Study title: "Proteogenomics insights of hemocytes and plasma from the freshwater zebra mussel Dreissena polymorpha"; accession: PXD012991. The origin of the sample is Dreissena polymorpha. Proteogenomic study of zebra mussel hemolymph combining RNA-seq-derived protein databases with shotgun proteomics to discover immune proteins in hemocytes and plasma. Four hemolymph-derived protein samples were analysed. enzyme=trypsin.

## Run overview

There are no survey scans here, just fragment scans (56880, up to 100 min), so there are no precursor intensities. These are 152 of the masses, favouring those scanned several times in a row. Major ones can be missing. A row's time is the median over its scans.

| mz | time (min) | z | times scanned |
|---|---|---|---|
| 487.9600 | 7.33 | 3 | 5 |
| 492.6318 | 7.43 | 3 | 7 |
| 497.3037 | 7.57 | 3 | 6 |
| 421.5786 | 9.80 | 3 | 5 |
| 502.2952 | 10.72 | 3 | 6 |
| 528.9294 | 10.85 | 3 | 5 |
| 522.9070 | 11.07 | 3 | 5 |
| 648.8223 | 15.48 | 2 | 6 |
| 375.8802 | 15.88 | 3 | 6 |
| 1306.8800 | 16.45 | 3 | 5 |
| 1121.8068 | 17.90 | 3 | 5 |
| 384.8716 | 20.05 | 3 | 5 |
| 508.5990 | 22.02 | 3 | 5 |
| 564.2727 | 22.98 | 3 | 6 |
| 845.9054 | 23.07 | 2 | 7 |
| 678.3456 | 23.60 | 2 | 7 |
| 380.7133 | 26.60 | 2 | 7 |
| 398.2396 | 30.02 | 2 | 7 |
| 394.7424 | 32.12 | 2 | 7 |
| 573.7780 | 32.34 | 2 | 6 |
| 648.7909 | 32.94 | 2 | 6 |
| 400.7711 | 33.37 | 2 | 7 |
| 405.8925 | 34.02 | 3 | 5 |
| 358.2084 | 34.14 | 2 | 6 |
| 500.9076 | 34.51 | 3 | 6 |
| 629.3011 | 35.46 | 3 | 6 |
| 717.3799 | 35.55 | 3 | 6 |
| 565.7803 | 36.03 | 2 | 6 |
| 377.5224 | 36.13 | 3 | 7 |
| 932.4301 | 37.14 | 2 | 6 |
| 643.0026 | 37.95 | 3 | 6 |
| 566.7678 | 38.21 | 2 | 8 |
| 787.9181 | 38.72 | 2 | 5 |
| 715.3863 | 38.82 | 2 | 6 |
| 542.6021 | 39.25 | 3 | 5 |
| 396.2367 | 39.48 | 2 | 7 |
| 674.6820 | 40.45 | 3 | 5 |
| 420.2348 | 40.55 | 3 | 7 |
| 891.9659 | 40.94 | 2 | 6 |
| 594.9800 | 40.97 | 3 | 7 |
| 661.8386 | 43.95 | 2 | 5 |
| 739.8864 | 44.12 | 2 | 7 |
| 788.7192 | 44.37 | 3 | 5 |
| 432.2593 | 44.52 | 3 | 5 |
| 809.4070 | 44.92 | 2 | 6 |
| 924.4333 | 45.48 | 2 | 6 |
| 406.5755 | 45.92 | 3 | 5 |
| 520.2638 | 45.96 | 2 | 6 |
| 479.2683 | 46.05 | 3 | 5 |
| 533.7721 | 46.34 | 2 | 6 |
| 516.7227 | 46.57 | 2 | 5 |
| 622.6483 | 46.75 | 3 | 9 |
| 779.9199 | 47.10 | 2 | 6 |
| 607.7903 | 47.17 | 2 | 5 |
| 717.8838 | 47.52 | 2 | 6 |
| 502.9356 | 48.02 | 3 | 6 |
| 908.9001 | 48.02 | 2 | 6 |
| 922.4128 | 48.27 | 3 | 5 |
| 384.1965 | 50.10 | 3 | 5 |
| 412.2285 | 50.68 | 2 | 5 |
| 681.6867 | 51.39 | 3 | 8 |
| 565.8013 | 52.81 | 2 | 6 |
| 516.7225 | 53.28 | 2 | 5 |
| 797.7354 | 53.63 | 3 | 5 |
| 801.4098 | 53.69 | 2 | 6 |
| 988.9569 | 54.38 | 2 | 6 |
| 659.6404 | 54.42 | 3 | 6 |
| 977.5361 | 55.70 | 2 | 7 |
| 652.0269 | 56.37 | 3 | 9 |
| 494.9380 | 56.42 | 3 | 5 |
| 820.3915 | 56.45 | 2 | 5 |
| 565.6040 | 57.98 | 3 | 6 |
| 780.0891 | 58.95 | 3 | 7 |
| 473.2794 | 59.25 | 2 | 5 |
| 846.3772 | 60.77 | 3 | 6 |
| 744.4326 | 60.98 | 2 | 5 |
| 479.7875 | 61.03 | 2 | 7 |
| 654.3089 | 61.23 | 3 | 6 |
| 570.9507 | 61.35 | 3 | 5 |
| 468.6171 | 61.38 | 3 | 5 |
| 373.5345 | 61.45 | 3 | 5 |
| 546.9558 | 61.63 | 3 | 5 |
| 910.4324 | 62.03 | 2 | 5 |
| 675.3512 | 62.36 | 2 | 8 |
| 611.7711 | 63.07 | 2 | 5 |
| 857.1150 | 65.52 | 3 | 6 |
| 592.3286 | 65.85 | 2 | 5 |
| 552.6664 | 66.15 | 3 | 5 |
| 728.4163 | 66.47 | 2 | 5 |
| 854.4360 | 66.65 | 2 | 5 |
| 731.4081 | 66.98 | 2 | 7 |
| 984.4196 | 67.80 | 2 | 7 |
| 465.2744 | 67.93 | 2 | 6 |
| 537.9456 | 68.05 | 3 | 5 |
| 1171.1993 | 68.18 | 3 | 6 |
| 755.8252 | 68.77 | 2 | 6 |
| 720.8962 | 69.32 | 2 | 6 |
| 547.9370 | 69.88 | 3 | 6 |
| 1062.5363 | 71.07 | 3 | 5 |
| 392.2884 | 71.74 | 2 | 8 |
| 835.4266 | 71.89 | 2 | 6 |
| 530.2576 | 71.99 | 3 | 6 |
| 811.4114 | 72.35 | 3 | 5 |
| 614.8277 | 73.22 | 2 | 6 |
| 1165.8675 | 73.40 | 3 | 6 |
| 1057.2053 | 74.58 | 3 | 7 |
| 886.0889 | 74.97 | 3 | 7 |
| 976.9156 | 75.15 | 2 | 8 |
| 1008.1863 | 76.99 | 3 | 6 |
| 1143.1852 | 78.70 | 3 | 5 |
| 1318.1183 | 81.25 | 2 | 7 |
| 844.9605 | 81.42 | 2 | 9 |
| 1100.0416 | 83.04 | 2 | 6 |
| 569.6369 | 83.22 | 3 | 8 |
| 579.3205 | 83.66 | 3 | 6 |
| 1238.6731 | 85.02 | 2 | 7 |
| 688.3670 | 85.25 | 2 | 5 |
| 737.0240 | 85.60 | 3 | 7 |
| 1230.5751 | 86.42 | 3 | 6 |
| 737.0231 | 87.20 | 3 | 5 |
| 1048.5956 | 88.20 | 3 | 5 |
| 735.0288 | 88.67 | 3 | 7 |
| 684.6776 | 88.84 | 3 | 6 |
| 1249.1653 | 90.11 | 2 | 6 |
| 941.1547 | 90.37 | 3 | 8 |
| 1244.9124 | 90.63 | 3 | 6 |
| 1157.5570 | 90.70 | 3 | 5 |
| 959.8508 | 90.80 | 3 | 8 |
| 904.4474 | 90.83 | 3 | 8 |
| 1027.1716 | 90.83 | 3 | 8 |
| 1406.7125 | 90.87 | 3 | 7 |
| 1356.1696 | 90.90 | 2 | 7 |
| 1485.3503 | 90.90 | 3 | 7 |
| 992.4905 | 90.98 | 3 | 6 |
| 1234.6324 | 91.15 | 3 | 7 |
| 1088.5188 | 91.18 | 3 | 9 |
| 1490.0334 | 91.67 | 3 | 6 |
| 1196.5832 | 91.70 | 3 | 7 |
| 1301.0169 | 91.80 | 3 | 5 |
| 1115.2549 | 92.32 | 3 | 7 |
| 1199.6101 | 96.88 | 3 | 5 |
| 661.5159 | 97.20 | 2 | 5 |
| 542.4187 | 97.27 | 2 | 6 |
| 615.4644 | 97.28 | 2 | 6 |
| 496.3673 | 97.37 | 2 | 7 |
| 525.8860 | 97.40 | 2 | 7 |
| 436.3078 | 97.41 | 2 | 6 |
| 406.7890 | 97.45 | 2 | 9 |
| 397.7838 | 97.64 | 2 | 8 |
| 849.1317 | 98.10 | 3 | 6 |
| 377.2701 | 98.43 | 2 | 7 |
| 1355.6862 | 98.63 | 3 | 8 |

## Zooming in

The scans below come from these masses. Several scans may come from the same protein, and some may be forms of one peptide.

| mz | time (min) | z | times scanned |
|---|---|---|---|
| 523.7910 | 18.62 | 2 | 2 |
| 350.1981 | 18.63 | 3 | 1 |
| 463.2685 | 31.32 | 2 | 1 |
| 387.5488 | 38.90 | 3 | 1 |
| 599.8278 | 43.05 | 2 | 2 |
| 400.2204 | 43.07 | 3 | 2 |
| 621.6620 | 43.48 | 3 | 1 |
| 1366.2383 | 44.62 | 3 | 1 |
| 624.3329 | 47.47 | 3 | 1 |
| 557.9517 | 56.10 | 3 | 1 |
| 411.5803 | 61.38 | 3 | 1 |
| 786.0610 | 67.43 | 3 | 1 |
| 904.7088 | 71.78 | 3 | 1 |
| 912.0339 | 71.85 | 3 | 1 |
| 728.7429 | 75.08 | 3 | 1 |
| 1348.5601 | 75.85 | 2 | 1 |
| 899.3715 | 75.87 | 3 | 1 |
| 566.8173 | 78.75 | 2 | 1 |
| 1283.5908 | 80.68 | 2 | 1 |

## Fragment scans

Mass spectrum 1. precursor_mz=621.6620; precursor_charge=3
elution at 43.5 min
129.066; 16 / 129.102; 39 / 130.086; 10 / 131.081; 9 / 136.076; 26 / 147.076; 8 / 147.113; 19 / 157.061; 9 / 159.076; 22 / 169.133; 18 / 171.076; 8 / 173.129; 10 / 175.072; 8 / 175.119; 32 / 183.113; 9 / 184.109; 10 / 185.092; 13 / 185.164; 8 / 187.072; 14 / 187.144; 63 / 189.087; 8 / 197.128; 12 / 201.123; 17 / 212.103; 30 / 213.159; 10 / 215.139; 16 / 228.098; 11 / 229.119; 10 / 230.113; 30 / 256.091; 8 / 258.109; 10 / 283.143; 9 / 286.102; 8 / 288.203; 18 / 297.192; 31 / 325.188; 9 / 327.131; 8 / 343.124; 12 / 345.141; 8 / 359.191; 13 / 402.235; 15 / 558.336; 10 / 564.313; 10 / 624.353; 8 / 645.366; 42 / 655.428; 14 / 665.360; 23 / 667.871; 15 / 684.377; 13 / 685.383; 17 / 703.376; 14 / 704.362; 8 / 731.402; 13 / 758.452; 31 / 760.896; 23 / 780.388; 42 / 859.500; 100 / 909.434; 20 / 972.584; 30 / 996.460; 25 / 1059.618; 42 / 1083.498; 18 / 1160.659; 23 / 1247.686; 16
Fragment annotation:
147.113,y1 +K
402.235,y4 +PTG
558.336,y5 +R
645.366,y6 +S
758.452,y7 +L
859.500,y8 +T
972.584,y9 +I
1059.618,y10 +S
1160.659,y11 +T
1247.686,y12 +S
624.353,y12++
667.871,y13++ +S
760.896,y15++ +DA
129.066,b2 +GA
230.113,b3 +T
129.102,y1-H2O
130.086,y1-NH3
212.103,b3-H2O
325.188,b4-H2O
147.076,internal SS-CO
157.061,internal SS-H2O
171.076,internal ST-H2O
173.129,internal SI-CO
175.072,internal SS
183.113,internal SI-H2O
187.072,internal DA
187.144,internal TI-CO
189.087,internal ST
197.128,internal TI-H2O
201.123,internal SI
215.139,internal TI
229.119,internal ID
Proposed sequence: GATIDASSTSITLSRPTGK 90%
From: RRM domain-containing protein (DPMN_173404, A0A9D4IFG8)
Probable second peptide in the scan: ASSSEDTFELR [z=2] - b2 159.076, y1 175.119, y2 288.203, y4 564.313, y5 665.360, y6 780.388, y7 909.434, y8 996.460, y9 1083.498

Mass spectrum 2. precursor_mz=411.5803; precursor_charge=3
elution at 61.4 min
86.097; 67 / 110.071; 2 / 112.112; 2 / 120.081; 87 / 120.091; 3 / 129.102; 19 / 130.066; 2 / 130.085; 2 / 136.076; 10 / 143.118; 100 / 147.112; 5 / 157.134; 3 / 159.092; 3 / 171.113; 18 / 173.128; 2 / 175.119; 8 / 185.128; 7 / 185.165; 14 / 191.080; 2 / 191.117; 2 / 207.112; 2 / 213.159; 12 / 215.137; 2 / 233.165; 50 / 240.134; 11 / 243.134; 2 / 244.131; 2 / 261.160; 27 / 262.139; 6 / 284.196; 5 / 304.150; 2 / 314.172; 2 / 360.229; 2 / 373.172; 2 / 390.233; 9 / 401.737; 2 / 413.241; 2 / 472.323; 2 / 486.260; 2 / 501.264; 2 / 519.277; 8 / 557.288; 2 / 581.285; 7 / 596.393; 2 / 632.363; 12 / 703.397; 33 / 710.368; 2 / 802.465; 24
Fragment annotation:
147.112,y1 +K
262.139,y2 +D
390.233,y3 +K
519.277,y4 +E
632.363,y5 +L
703.397,y6 +A
802.465,y7 +V
401.737,y7++
171.113,b2 +GI
129.102,y1-H2O
130.085,y1-NH3
244.131,y2-H2O
501.264,y4-H2O
143.118,a2
157.134,internal AL-CO
185.128,internal AL
185.165,internal LV-CO
213.159,internal LV
215.137,internal LE-CO
233.165,internal IF-CO
243.134,internal LE
261.160,internal IF
284.196,internal LVA
314.172,internal ALE
360.229,internal FLV
373.172,internal EKD
413.241,internal VALE
86.097,L/I immonium
120.081,F immonium
Proposed sequence: GIFLVALEKDK 98%
From: Signal peptidase complex subunit 2 (DPMN_033680, A0A9D4M7G4)

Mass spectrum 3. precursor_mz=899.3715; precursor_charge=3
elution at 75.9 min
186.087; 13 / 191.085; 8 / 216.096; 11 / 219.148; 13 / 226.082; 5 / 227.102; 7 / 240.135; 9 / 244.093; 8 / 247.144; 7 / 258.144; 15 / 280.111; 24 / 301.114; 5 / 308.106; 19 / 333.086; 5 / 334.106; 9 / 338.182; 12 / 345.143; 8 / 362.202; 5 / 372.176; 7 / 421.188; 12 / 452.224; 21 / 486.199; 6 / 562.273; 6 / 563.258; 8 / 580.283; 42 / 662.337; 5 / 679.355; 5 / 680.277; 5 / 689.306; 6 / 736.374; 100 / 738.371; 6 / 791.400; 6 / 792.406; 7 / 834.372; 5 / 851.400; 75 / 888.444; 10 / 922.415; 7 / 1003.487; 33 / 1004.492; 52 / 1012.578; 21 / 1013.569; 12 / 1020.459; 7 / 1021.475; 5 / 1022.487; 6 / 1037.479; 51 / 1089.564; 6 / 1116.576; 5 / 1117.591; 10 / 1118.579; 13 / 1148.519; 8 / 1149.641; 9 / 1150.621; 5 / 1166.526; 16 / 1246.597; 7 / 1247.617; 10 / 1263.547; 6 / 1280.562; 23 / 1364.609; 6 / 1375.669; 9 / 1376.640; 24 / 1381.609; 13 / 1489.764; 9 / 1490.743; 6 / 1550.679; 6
Fragment annotation:
338.182,y2 +YR
452.224,y3 +N
580.283,y4 +Q
679.355,y5 +V
736.374,y6 +G
851.400,y7 +D
1037.479,y8 +W
1166.526,y9 +E
1280.562,y10 +N
1381.609,y11 +T
258.144,b3 +GIS
562.273,y4-H2O
563.258,y4-NH3
834.372,y7-NH3
1020.459,y8-NH3
1148.519,y9-H2O
1263.547,y10-NH3
240.135,b3-H2O
486.199,b5-H2O
216.096,internal TN
226.082,internal NE-H2O
244.093,internal NE
333.086,internal DGC(cam)
334.106,internal SMD
345.143,internal TNE
Proposed sequence: GISMDGC(cam)YSTGWTNEWDGVQNYR 90%
From: Dermatopontin (DPMN_014567, A0A9D4N9X5)

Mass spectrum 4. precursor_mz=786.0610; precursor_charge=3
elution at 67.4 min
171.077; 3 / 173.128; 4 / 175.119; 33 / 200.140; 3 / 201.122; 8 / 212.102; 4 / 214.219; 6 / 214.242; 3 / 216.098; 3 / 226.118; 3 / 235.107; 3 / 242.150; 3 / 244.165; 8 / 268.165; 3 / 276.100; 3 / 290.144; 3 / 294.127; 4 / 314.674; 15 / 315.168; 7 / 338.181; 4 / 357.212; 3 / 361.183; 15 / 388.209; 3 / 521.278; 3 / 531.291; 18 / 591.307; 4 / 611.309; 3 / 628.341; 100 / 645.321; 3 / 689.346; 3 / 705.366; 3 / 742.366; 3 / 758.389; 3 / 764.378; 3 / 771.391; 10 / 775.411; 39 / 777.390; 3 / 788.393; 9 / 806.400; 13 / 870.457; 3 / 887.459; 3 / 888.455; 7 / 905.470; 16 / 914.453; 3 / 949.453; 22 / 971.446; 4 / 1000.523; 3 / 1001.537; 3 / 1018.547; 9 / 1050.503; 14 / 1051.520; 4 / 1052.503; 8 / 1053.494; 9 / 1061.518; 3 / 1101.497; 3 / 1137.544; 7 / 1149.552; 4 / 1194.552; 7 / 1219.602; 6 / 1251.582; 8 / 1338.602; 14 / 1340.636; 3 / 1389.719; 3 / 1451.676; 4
Fragment annotation: no assignments
Proposed sequence: unassigned

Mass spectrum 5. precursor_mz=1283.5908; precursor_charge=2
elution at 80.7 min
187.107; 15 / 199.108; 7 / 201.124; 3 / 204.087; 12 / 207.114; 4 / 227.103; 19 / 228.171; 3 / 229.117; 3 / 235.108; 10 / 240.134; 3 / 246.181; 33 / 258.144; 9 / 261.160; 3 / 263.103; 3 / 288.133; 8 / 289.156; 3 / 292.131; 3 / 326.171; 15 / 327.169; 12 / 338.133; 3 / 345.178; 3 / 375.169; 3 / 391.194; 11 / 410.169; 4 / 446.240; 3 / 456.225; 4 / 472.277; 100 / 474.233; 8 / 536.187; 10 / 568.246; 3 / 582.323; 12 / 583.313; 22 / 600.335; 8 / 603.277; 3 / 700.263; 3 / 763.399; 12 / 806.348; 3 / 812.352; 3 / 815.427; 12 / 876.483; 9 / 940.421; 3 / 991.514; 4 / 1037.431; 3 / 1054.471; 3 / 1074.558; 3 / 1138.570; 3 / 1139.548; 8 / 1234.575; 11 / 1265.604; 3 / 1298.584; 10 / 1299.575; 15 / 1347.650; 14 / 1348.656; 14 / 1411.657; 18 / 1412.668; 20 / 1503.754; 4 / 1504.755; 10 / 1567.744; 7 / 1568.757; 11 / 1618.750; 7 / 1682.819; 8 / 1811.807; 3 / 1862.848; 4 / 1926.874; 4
Fragment annotation:
246.181,y2 +VK
472.277,y4 +PE
600.335,y5 +Q
763.399,y6 +Y
876.483,y7 +L
991.514,y8 +D
1298.584,y10 +C(cam)M(ox)
1411.657,y11 +L
1567.744,y13 +GV
1811.807,y15 +EN(deam)
1926.874,y16 +D
187.107,b2 +SV
258.144,b3 +A
345.178,b4 +S
228.171,y2-H2O
582.323,y5-H2O
583.313,y5-NH3
1234.575,y10-CH4SO
1503.754,y13-CH4SO
1862.848,y16-CH4SO
240.134,b3-H2O
327.169,b4-H2O
474.233,b5-H2O
1037.431,b10-H2O
199.108,internal PE-CO
201.124,internal DL-CO
207.114,internal SF-CO
227.103,internal PE
229.117,internal DL
235.108,internal SF
263.103,internal FD
292.131,internal YQ
326.171,internal PEV
410.169,internal FFD
536.187,internal LC(cam)M(ox)D
1412.668,y11 isotope
1504.755,y13-CH4SO isotope
1568.757,y13 isotope
Proposed sequence: SVASFFDEN(deam)GVLC(cam)M(ox)DLYQPEVK as its M+1 isotope 55%; SVASFFDENGVLC(cam)M(ox)DLYQPEVK as its M+2 isotope 30%
The extra dalton could be deamidation or an isotope peak.
From: Signal peptidase complex subunit 2 (DPMN_033680, A0A9D4M7G4)

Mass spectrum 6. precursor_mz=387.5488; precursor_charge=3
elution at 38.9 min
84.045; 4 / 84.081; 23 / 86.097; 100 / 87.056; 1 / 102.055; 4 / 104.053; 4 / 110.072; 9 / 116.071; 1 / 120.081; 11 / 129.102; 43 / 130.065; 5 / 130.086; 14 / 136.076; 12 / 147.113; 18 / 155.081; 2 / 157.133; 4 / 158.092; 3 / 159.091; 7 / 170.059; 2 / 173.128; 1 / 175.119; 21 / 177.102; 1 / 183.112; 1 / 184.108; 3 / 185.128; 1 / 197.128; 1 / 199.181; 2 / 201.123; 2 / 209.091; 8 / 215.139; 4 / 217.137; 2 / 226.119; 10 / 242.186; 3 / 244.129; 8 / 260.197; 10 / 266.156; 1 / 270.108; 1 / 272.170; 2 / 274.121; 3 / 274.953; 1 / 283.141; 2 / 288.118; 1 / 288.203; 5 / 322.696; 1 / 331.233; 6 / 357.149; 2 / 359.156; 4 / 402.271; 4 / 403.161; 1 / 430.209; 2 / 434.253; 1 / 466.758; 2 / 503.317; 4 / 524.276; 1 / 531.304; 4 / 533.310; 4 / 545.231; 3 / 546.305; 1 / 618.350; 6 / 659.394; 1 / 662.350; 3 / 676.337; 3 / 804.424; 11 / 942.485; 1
Fragment annotation:
147.113,y1 +K
260.197,y2 +L
331.233,y3 +A
402.271,y4 +A
503.317,y5 +T
618.350,y6 +D
804.424,y7 +W
466.758,y8++ +K
524.276,y9++ +D
129.102,y1-H2O
130.086,y1-NH3
242.186,y2-H2O
201.123,a2
157.133,internal AL-CO
185.128,internal AL
244.129,internal DK
270.108,internal DTA-H2O
288.118,internal DTA
359.156,internal DTAA
403.161,internal WDT
430.209,internal DKW
545.231,internal DKWD
84.081,K-NH3 immonium
86.097,L/I immonium
159.091,W immonium
Proposed sequence: IDKWDTAALK 99%
From: Signal peptidase complex subunit 2 (DPMN_033680, A0A9D4M7G4)

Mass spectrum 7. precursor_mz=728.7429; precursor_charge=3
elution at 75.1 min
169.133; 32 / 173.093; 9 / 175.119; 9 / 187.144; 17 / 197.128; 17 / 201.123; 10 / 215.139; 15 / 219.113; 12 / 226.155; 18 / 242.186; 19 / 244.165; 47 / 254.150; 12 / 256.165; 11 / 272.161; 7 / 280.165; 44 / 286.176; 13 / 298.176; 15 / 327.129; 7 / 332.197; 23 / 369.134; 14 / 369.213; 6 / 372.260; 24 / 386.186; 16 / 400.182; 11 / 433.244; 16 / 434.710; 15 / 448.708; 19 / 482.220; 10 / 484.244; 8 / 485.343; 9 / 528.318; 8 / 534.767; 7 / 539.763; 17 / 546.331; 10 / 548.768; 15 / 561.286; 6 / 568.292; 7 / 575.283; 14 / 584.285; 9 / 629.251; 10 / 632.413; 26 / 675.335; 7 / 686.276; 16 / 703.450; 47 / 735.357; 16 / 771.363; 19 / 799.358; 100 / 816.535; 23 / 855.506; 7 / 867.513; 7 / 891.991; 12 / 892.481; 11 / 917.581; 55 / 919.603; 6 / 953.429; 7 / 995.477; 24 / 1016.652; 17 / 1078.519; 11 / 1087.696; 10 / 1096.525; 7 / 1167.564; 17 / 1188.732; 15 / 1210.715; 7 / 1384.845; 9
Fragment annotation: no assignments
Proposed sequence: unidentified
Part of the spectrum fits: AC(cam)HLM(ox)GLPVTAVTLAFLKPK [z=3] - y2 244.165, b3 369.134, y3 372.260, b4 482.220, y4 485.343, b5 629.251, y5 632.413, b6 686.276, y6 703.450, b7 799.358, y7 816.535, y8 917.581, b9 995.477, y9 1016.652, b10 1096.525, b11 1167.564, y11 1188.732

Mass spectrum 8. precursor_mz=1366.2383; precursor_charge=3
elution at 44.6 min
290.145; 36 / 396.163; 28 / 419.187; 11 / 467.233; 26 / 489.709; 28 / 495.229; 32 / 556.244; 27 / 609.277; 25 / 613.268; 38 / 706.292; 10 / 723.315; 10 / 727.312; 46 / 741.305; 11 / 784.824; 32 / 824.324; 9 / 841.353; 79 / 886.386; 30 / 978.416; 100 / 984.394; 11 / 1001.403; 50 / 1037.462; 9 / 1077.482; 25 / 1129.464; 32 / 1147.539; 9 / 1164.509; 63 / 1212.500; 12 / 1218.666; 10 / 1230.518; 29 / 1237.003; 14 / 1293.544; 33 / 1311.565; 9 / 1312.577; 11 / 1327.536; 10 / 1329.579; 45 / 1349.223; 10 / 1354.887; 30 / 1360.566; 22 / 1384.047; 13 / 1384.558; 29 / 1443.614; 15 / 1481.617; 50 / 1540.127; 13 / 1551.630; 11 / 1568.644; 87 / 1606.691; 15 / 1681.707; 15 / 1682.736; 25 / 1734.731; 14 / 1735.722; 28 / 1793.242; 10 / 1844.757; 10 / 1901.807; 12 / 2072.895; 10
Fragment annotation:
290.145,y2 +DR
419.187,y3 +E
556.244,y4 +H
613.268,y5 +G
727.312,y6 +N
841.353,y7 +N
978.416,y8 +H
489.709,y8++
1077.482,y9 +V
1164.509,y10 +S
1293.544,y11 +E
1481.617,y13 +GM
741.305,y13++
1568.644,y14 +S
784.824,y14++
1681.707,y15 +I
1901.807,y17 +GY
1327.536,y23++
1384.558,y24++ +N
396.163,b4
495.229,b5 +V
609.277,b6 +N
723.315,b7 +N
886.386,b8 +Y
1001.403,b9 +D
1129.464,b10 +Q
1230.518,b11 +T
1329.579,b12 +V
1443.614,b13 +N
1606.691,b14 +Y
1734.731,b15 +Q
824.324,y7-NH3
1551.630,y14-NH3
1237.003,y22-H2O++
1540.127,y27-NH3++
1735.722,y30-H2O++
1793.242,y31-NH3++
706.292,b7-NH3
984.394,b9-NH3
1212.500,b11-H2O
1311.565,b12-H2O
467.233,a5
1360.566,parent-NH3+++
1312.577,b12-H2O isotope
Proposed sequence: HSGNVNNYDQTVNYQC(cam)EGN(deam)GYISGMESVHNNGHEDR 60%; HSGNVNNYDQTVNYQC(cam)EGNGYISGMESVHNNGHEDR as its M+1 isotope 25%; none of these 15%
The extra dalton could be deamidation or an isotope peak.
From: Dermatopontin (DPMN_014567, A0A9D4N9X5)

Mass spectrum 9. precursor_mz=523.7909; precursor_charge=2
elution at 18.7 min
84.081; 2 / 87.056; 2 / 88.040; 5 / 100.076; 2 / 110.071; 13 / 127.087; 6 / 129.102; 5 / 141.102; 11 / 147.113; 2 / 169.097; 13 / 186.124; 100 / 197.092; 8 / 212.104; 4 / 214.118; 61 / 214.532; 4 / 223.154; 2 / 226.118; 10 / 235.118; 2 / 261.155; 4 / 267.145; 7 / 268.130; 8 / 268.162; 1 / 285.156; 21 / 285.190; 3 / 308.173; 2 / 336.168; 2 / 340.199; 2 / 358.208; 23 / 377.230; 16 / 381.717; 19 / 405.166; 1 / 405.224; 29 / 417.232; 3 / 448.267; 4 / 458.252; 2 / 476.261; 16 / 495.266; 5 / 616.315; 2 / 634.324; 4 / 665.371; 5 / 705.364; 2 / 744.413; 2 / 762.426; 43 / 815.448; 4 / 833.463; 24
Fragment annotation:
147.113,y1 +K
261.155,y2 +N
358.208,y3 +P
495.266,y4 +H
665.371,y6 +GL
762.426,y7 +P
381.717,y7++
833.463,y8 +A
417.232,y8++
214.118,b2 +NV
285.156,b3 +A
129.102,y1-H2O
340.199,y3-H2O
458.252,y9-NH3++
197.092,b2-NH3
267.145,b3-H2O
268.130,b3-NH3
87.056,a1
186.124,a2
141.102,internal AP-CO
169.097,internal AP
212.104,internal PN
226.118,internal APG
235.118,internal HP
308.173,internal GLH
405.224,internal PGLH
84.081,K-NH3 immonium
110.071,H immonium
Proposed sequence: NVAPGLHPNK 99%
From: Dermatopontin (DPMN_014567, A0A9D4N9X5)

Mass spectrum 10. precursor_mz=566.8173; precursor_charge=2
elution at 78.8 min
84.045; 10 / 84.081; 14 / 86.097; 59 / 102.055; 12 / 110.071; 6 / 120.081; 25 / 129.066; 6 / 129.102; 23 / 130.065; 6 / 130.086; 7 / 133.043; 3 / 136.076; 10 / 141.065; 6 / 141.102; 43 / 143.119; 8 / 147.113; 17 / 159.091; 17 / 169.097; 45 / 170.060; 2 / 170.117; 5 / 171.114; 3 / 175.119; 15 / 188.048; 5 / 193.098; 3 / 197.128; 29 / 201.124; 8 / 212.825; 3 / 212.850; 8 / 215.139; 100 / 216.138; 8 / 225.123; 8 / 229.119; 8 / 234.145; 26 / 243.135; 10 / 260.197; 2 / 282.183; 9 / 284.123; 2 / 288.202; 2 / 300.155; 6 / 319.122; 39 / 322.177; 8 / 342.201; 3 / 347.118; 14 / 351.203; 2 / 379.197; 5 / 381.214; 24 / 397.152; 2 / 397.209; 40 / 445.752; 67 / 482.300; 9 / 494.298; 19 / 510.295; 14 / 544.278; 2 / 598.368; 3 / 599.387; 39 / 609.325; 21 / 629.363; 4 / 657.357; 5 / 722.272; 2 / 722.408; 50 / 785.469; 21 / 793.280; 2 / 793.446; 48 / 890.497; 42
Fragment annotation:
147.113,y1 +K
260.197,y2 +L
215.139,b2 +TI
544.278,b5 +TPM
129.102,y1-H2O
130.086,y1-NH3
197.128,b2-H2O
84.045,E-H2O immonium
84.081,K-NH3 immonium
86.097,L/I immonium
102.055,E immonium
Proposed sequence: TITPMSELLK 40%; none of these 60%
From: Uncharacterized protein (DPMN_093045, A0A9D4R0K6), if the peptide is right

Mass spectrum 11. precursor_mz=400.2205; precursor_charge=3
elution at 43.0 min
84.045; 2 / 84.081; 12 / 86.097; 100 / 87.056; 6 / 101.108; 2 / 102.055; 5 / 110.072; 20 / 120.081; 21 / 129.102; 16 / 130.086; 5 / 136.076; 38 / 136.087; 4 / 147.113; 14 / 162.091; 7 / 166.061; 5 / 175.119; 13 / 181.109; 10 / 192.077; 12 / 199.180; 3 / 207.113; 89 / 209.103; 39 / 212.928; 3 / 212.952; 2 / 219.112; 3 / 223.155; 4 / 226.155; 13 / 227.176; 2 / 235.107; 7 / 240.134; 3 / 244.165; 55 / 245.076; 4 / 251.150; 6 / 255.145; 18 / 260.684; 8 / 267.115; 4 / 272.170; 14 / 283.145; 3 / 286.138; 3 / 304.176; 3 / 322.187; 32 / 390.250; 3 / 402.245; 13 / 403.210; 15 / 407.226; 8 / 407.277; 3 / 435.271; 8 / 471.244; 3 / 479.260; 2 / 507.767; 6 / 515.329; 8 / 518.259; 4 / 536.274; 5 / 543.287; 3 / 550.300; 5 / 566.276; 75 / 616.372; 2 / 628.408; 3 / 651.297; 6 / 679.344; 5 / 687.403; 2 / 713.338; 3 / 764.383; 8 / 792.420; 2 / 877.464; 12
Fragment annotation:
147.113,y1 +K
244.165,y2 +P
407.226,y3 +Y
536.274,y4 +E
651.297,y5 +D
764.383,y6 +L
877.464,y7 +L
507.767,y8++ +H
543.287,y9++ +A
322.187,b3 +IAH
435.271,b4 +L
792.420,b7 +LDE
129.102,y1-H2O
130.086,y1-NH3
226.155,y2-H2O
518.259,y4-H2O
304.176,b3-H2O
407.277,a4
181.109,internal AH-CO
199.180,internal LL-CO
209.103,internal AH
223.155,internal HL-CO
227.176,internal LL
245.076,internal DE
251.150,internal HL
471.244,internal LLDE
479.260,internal HLLD
84.045,E-H2O immonium
84.081,K-NH3 immonium
86.097,L/I immonium
101.108,K immonium
102.055,E immonium
110.072,H immonium
136.076,Y immonium
Proposed sequence: IAHLLDEYPK 99%
From: Large ribosomal subunit protein uL10 (DPMN_072991, A0A9D4HD77)

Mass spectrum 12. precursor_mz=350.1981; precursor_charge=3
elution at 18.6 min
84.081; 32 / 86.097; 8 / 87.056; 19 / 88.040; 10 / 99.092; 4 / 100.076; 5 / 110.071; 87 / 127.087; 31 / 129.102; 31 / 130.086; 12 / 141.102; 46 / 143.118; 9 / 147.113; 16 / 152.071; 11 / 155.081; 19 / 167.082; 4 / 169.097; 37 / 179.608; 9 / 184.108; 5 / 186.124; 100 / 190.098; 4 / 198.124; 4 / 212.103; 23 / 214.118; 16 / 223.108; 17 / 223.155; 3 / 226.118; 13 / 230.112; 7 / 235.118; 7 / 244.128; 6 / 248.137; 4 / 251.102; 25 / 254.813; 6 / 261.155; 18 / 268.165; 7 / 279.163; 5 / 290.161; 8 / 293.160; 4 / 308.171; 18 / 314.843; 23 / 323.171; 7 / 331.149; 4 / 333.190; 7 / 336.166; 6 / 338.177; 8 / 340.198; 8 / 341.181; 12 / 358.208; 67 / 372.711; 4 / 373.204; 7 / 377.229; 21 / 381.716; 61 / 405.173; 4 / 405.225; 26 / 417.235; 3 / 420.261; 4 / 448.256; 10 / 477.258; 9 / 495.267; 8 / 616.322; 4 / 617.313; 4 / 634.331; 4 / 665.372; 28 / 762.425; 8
Fragment annotation:
147.113,y1 +K
261.155,y2 +N
358.208,y3 +P
179.608,y3++
495.267,y4 +H
248.137,y4++
665.372,y6 +GL
333.190,y6++
762.425,y7 +P
381.716,y7++
254.813,y7+++
417.235,y8++ +A
214.118,b2 +NV
129.102,y1-H2O
130.086,y1-NH3
244.128,y2-NH3
340.198,y3-H2O
341.181,y3-NH3
477.258,y4-H2O
373.204,y7-NH3++
87.056,a1
186.124,a2
127.087,internal PG-CO
141.102,internal AP-CO
155.081,internal PG
169.097,internal AP
184.108,internal PN-CO
212.103,internal PN
226.118,internal APG
235.118,internal HP
268.165,internal VAP
308.171,internal GLH
405.225,internal PGLH
616.322,internal PGLHPN
84.081,K-NH3 immonium
86.097,L/I immonium
110.071,H immonium
Proposed sequence: NVAPGLHPNK as its M+2 isotope 99%
From: Dermatopontin (DPMN_014567, A0A9D4N9X5)

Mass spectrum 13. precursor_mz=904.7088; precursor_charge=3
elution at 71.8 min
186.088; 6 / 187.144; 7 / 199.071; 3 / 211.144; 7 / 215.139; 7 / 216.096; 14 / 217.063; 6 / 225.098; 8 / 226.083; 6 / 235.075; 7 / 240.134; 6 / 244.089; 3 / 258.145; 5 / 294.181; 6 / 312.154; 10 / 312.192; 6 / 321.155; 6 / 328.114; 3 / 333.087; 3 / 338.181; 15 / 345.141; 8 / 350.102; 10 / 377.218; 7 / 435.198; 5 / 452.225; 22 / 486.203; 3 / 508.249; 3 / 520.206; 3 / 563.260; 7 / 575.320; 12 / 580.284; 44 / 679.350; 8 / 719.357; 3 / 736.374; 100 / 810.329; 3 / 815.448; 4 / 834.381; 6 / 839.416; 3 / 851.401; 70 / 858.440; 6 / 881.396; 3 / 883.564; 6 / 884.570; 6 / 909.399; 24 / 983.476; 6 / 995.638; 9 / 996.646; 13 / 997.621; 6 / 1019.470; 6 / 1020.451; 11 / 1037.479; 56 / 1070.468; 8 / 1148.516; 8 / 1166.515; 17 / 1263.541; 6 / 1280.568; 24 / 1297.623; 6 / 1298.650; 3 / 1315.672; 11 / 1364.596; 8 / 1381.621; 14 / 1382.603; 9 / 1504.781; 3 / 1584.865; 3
Relative to scan 3, the neutral mass is about 16.01 Da heavier. The peaks in common include scan 3's y4, y5, y6, y7, y8, y9, y10 and y11.
Fragment annotation:
338.181,y2 +YR
452.225,y3 +N
580.284,y4 +Q
679.350,y5 +V
736.374,y6 +G
851.401,y7 +D
1037.479,y8 +W
1166.515,y9 +E
1280.568,y10 +N
1381.621,y11 +T
258.145,b3 +GIS
520.206,b5 +M(ox)D
321.155,y2-NH3
435.198,y3-NH3
563.260,y4-NH3
834.381,y7-NH3
1019.470,y8-H2O
1020.451,y8-NH3
1148.516,y9-H2O
1263.541,y10-NH3
1364.596,y11-NH3
240.134,b3-H2O
216.096,internal TN
217.063,internal SM(ox)-H2O
235.075,internal SM(ox)
333.087,internal DGC(cam)
345.141,internal TNE
350.102,internal SM(ox)D
Proposed sequence: GISM(ox)DGC(cam)YSTGWTNEWDGVQNYR 99%
From: Dermatopontin (DPMN_014567, A0A9D4N9X5)

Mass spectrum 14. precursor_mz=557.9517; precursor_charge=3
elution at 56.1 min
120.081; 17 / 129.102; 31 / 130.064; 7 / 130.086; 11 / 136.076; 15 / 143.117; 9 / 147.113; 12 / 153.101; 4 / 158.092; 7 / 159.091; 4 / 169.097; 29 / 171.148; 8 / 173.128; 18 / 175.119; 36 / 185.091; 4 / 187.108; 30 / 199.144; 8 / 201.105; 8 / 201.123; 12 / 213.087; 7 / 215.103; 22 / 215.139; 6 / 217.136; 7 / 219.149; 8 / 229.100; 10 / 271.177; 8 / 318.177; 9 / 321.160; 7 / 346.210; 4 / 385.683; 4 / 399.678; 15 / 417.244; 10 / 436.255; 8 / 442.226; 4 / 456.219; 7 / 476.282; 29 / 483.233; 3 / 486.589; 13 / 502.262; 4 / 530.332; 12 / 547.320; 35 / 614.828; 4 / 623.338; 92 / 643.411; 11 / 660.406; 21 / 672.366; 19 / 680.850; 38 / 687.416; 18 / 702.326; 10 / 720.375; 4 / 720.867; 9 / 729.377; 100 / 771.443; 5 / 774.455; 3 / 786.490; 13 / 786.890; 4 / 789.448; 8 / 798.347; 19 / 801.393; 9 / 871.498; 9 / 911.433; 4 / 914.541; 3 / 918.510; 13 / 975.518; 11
Fragment annotation:
175.119,y1 +R
476.282,y4 +STL
547.320,y5 +A
660.406,y6 +L
789.448,y7 +E
975.518,y8 +W
623.338,y10++ +NR
680.850,y11++ +D
729.377,y12++ +P
486.589,y12+++
786.890,y13++ +D
215.103,b2 +VD
158.092,y1-NH3
271.177,y2-NH3
771.443,y7-H2O
614.828,y10-NH3++
720.375,y12-H2O++
720.867,y12-NH3++
187.108,a2
185.091,internal DP-CO
213.087,internal DP
215.139,internal TL
483.233,internal PDNR
798.347,internal PDNRWE
159.091,W immonium
Proposed sequence: VDPDNRWELASTLR 99%
From: Signal peptidase complex subunit 2 (DPMN_033680, A0A9D4M7G4)
Probable second peptide in the scan: VKDTEEVPMILVGNK [z=3] - y1 147.113, y3 318.177, y4 417.244, y5 530.332, y6 643.411, b6 702.326, y7 774.455, b7 801.393

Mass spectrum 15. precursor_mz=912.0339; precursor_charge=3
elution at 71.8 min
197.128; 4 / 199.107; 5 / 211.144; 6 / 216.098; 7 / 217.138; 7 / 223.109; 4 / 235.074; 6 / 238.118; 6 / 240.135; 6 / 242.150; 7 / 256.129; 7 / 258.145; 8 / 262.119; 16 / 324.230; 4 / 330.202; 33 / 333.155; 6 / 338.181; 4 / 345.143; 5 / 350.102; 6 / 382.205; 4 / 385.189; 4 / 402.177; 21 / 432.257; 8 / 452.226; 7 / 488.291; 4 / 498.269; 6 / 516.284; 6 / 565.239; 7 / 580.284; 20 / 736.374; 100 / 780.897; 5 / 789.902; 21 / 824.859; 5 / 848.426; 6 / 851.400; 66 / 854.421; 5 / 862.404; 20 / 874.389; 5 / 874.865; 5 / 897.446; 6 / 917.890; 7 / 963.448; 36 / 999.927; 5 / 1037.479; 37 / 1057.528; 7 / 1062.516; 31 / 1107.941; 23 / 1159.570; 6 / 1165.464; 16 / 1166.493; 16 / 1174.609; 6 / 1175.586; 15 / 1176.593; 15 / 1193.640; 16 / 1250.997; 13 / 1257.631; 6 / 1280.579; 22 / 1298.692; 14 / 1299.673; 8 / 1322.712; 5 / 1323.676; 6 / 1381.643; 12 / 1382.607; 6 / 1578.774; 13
Against scan 13, this peptide measures about 21.98 Da heavier. The peaks in common include scan 13's b3, y2, y3, y4, y6, y7 and y8.
Fragment annotation:
338.181,y2 +YR
452.226,y3 +N
580.284,y4 +Q
736.374,y6 +GV
851.400,y7 +D
1037.479,y8 +W
917.890,y15++
1107.941,y18++ +GC(cam)Y
1165.464,y19++ +D
258.145,b3 +GIS
240.135,b3-H2O
350.102,internal SM(ox)D
402.177,internal WTN
Proposed sequence: GISM(ox)DGC(cam)YSTGWTNEWDGVQNYR and a sodium ion in place of a proton (+21.982 Da), position not fixed by the fragments 90%
From: Dermatopontin (DPMN_014567, A0A9D4N9X5)

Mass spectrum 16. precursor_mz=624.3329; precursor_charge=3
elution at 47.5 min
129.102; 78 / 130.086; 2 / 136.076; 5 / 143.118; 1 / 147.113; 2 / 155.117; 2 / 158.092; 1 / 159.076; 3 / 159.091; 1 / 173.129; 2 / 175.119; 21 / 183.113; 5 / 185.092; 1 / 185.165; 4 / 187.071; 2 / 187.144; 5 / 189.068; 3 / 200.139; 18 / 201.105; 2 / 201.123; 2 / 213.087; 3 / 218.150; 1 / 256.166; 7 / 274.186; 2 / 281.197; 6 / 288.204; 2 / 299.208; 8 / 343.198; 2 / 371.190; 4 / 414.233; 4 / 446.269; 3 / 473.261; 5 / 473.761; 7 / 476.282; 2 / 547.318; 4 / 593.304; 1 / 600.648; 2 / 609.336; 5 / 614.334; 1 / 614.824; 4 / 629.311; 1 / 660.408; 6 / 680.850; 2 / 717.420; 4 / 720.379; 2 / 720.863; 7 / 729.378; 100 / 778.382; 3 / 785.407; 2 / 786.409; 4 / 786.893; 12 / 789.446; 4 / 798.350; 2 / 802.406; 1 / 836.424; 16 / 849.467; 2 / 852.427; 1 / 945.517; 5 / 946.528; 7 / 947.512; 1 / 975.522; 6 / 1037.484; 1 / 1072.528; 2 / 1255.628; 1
Relative to scan 14, this peptide measures about 199.14 Da heavier. The peaks in common include that scan's y4, y5, y6, y7, y8, y11++, y12++ and y13++.
Fragment annotation:
175.119,y1 +R
288.204,y2 +L
476.282,y4 +ST
547.318,y5 +A
660.408,y6 +L
789.446,y7 +E
975.522,y8 +W
680.850,y11++ +DNR
729.378,y12++ +P
786.893,y13++ +D
836.424,y14++ +V
600.648,y15+++ +K
200.139,b2 +AK
299.208,b3 +V
414.233,b4 +D
158.092,y1-NH3
614.334,y10-H2O++
614.824,y10-NH3++
720.379,y12-H2O++
720.863,y12-NH3++
778.382,y13-NH3++
183.113,b2-NH3
281.197,b3-H2O
159.076,internal AS
185.092,internal DP-CO
213.087,internal DP
343.198,internal KVD
798.350,internal PDNRWE
159.091,W immonium
Proposed sequence: AKVDPDNRWELASTLR 99%
From: Signal peptidase complex subunit 2 (DPMN_033680, A0A9D4M7G4)

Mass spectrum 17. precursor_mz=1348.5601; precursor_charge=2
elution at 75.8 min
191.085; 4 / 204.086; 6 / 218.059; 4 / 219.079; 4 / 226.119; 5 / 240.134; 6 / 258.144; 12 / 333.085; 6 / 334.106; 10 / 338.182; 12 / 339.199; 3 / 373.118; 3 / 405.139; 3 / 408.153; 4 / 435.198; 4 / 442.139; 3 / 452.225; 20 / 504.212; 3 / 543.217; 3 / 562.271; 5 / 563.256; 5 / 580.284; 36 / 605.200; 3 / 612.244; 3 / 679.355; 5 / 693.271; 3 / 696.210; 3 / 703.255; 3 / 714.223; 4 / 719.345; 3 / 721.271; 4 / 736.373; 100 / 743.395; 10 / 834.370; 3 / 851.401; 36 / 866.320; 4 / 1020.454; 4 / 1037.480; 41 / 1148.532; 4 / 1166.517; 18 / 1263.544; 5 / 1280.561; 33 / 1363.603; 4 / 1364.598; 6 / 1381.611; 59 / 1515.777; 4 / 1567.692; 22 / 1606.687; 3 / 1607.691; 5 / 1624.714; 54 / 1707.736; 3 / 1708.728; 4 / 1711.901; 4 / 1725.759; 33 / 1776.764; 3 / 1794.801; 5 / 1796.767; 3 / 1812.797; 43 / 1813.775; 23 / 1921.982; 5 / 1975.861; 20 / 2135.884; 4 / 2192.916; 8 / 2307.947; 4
Same neutral mass as scan 3, in a different charge state and at about the same time. Shared peaks include scan 3's y4, y5, y6, y7, y8, y9, y10 and y11.
Fragment annotation:
338.182,y2 +YR
452.225,y3 +N
580.284,y4 +Q
679.355,y5 +V
736.373,y6 +G
851.401,y7 +D
1037.480,y8 +W
1166.517,y9 +E
1280.561,y10 +N
1381.611,y11 +T
1567.692,y12 +W
1624.714,y13 +G
1725.759,y14 +T
1812.797,y15 +S
1975.861,y16 +Y
2135.884,y17 +C(cam)
2192.916,y18 +G
2307.947,y19 +D
258.144,b3 +GIS
504.212,b5 +MD
721.271,b7 +GC(cam)
435.198,y3-NH3
562.271,y4-H2O
563.256,y4-NH3
719.345,y6-NH3
834.370,y7-NH3
1020.454,y8-NH3
1263.544,y10-NH3
1363.603,y11-H2O
1364.598,y11-NH3
1607.691,y13-NH3
1707.736,y14-H2O
1708.728,y14-NH3
240.134,b3-H2O
703.255,b7-H2O
866.320,b8-H2O
693.271,a7
191.085,internal SM-CO
218.059,internal GC(cam)
219.079,internal SM
333.085,internal DGC(cam)
334.106,internal SMD
Proposed sequence: GISMDGC(cam)YSTGWTNEWDGVQNYR 99%
From: Dermatopontin (DPMN_014567, A0A9D4N9X5)

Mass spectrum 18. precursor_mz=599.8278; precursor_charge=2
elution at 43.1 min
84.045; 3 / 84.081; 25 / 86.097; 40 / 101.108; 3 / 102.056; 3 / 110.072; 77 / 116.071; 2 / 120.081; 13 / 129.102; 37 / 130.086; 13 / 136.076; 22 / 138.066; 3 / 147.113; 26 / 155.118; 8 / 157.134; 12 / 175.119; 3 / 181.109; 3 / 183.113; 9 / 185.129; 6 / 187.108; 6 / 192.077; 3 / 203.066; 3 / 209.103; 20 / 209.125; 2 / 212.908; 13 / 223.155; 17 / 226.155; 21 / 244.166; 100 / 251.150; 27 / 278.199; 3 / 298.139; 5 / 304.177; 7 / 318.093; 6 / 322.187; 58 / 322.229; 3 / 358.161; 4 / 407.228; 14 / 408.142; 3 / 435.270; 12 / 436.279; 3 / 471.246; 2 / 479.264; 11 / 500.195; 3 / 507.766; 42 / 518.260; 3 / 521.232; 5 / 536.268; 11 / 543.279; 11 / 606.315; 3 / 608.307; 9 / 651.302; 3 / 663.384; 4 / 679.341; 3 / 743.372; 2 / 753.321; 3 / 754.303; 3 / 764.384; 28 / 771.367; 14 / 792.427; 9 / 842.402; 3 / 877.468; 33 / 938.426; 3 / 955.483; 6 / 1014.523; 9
The same neutral mass as scan 11, at another charge and at about the same time. Shared peaks include that scan's y2, y3, y4, y5, y6, y7, y8++ and y9++.
Fragment annotation:
147.113,y1 +K
244.166,y2 +P
407.228,y3 +Y
536.268,y4 +E
651.302,y5 +D
764.384,y6 +L
877.468,y7 +L
1014.523,y8 +H
507.766,y8++
543.279,y9++ +A
185.129,b2 +IA
322.187,b3 +H
435.270,b4 +L
663.384,b6 +LD
792.427,b7 +E
955.483,b8 +Y
129.102,y1-H2O
130.086,y1-NH3
226.155,y2-H2O
518.260,y4-H2O
304.177,b3-H2O
157.134,a2
181.109,internal AH-CO
209.103,internal AH
223.155,internal HL-CO
251.150,internal HL
358.161,internal LDE
408.142,internal DEY
471.246,internal LLDE
479.264,internal HLLD
84.045,E-H2O immonium
84.081,K-NH3 immonium
86.097,L/I immonium
101.108,K immonium
102.056,E immonium
110.072,H immonium
136.076,Y immonium
Proposed sequence: IAHLLDEYPK 99%
From: Large ribosomal subunit protein uL10 (DPMN_072991, A0A9D4HD77)

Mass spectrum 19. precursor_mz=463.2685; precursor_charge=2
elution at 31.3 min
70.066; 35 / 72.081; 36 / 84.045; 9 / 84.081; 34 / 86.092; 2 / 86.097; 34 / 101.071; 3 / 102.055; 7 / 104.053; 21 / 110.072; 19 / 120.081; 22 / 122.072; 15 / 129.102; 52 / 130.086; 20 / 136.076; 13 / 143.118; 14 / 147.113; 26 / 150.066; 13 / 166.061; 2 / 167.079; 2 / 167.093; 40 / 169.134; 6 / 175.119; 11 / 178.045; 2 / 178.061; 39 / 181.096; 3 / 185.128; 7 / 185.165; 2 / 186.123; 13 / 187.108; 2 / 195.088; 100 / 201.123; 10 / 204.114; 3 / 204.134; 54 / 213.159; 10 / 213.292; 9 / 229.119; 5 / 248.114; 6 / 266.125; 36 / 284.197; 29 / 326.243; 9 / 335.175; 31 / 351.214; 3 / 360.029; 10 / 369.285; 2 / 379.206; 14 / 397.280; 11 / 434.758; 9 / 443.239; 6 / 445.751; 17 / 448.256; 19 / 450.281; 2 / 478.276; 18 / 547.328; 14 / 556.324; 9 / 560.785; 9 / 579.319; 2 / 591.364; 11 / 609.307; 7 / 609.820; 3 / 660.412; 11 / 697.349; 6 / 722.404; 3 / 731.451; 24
Fragment annotation:
147.113,y1 +K
204.134,y2 +G
335.175,y3 +M
448.256,y4 +L
547.328,y5 +V
660.412,y6 +I
731.451,y7 +A
434.758,y8++ +H
195.088,b2 +GH
266.125,b3 +A
379.206,b4 +I
478.276,b5 +V
591.364,b6 +L
722.404,b7 +M
129.102,y1-H2O
130.086,y1-NH3
186.123,y2-H2O
187.108,y2-NH3
248.114,b3-H2O
167.093,a2
351.214,a4
450.281,a5
185.128,internal AI
185.165,internal IV-CO
213.159,internal IV
284.197,internal AIV
326.243,internal IVL
397.280,internal AIVL
72.081,V immonium
84.081,K-NH3 immonium
86.097,L/I immonium
104.053,M immonium
110.072,H immonium
Proposed sequence: GHAIVLMGK 99%
From: Large ribosomal subunit protein uL10 (DPMN_072991, A0A9D4HD77)

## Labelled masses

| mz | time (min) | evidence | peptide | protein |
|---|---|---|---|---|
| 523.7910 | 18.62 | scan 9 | NVAPGLHPNK | Dermatopontin (A0A9D4N9X5) |
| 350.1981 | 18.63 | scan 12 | NVAPGLHPNK as its M+2 isotope | Dermatopontin (A0A9D4N9X5) |
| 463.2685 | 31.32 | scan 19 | GHAIVLMGK | Large ribosomal subunit protein uL10 (A0A9D4HD77) |
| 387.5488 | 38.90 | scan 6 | IDKWDTAALK | Signal peptidase complex subunit 2 (A0A9D4M7G4) |
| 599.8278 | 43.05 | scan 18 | IAHLLDEYPK | Large ribosomal subunit protein uL10 (A0A9D4HD77) |
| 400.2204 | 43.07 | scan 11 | IAHLLDEYPK | Large ribosomal subunit protein uL10 (A0A9D4HD77) |
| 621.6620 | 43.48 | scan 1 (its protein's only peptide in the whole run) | GATIDASSTSITLSRPTGK | RRM domain-containing protein (A0A9D4IFG8) (rests on one peptide) |
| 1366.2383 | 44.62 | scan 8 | HSGNVNNYDQTVNYQC(cam)EGN(deam)GYISGMESVHNNGHEDR (uncertain) | Dermatopontin (A0A9D4N9X5) |
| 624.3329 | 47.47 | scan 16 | AKVDPDNRWELASTLR | Signal peptidase complex subunit 2 (A0A9D4M7G4) |
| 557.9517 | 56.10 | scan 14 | VDPDNRWELASTLR | Signal peptidase complex subunit 2 (A0A9D4M7G4) |
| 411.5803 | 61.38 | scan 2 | GIFLVALEKDK | Signal peptidase complex subunit 2 (A0A9D4M7G4) |
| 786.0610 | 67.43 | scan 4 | unknown | - |
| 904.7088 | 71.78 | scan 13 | GISM(ox)DGC(cam)YSTGWTNEWDGVQNYR | Dermatopontin (A0A9D4N9X5) |
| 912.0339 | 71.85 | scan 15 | GISM(ox)DGC(cam)YSTGWTNEWDGVQNYR, carrying a sodium ion in place of a proton (+21.982 Da) at an undetermined site | Dermatopontin (A0A9D4N9X5) |
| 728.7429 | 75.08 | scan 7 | unknown | - |
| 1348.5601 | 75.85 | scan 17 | GISMDGC(cam)YSTGWTNEWDGVQNYR | Dermatopontin (A0A9D4N9X5) |
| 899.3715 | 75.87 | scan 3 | GISMDGC(cam)YSTGWTNEWDGVQNYR | Dermatopontin (A0A9D4N9X5) |
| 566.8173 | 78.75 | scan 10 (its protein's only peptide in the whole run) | TITPMSELLK (only a guess) | Uncharacterized protein (A0A9D4R0K6), if the peptide is right (rests on one peptide) |
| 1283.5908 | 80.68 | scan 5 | SVASFFDEN(deam)GVLC(cam)M(ox)DLYQPEVK as its M+1 isotope (uncertain) | Signal peptidase complex subunit 2 (A0A9D4M7G4) |

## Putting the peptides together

- Scans 2, 5, 6, 14 and 16: 5 peptides of Signal peptidase complex subunit 2 (DPMN_033680, A0A9D4M7G4). These scans cover residues 21-30, 111-137 and 165-186 of its 198 residues.
- Scans 3, 8, 9, 12, 13, 15 and 17: 3 peptides of Dermatopontin (DPMN_014567, A0A9D4N9X5). These scans cover residues 60-69, 75-110 and 121-143 of its 177 residues.
- Scans 11, 18 and 19: 2 peptides of Large ribosomal subunit protein uL10 (DPMN_072991, A0A9D4HD77). These scans cover residues 17-26 and 49-57 of its 77 residues.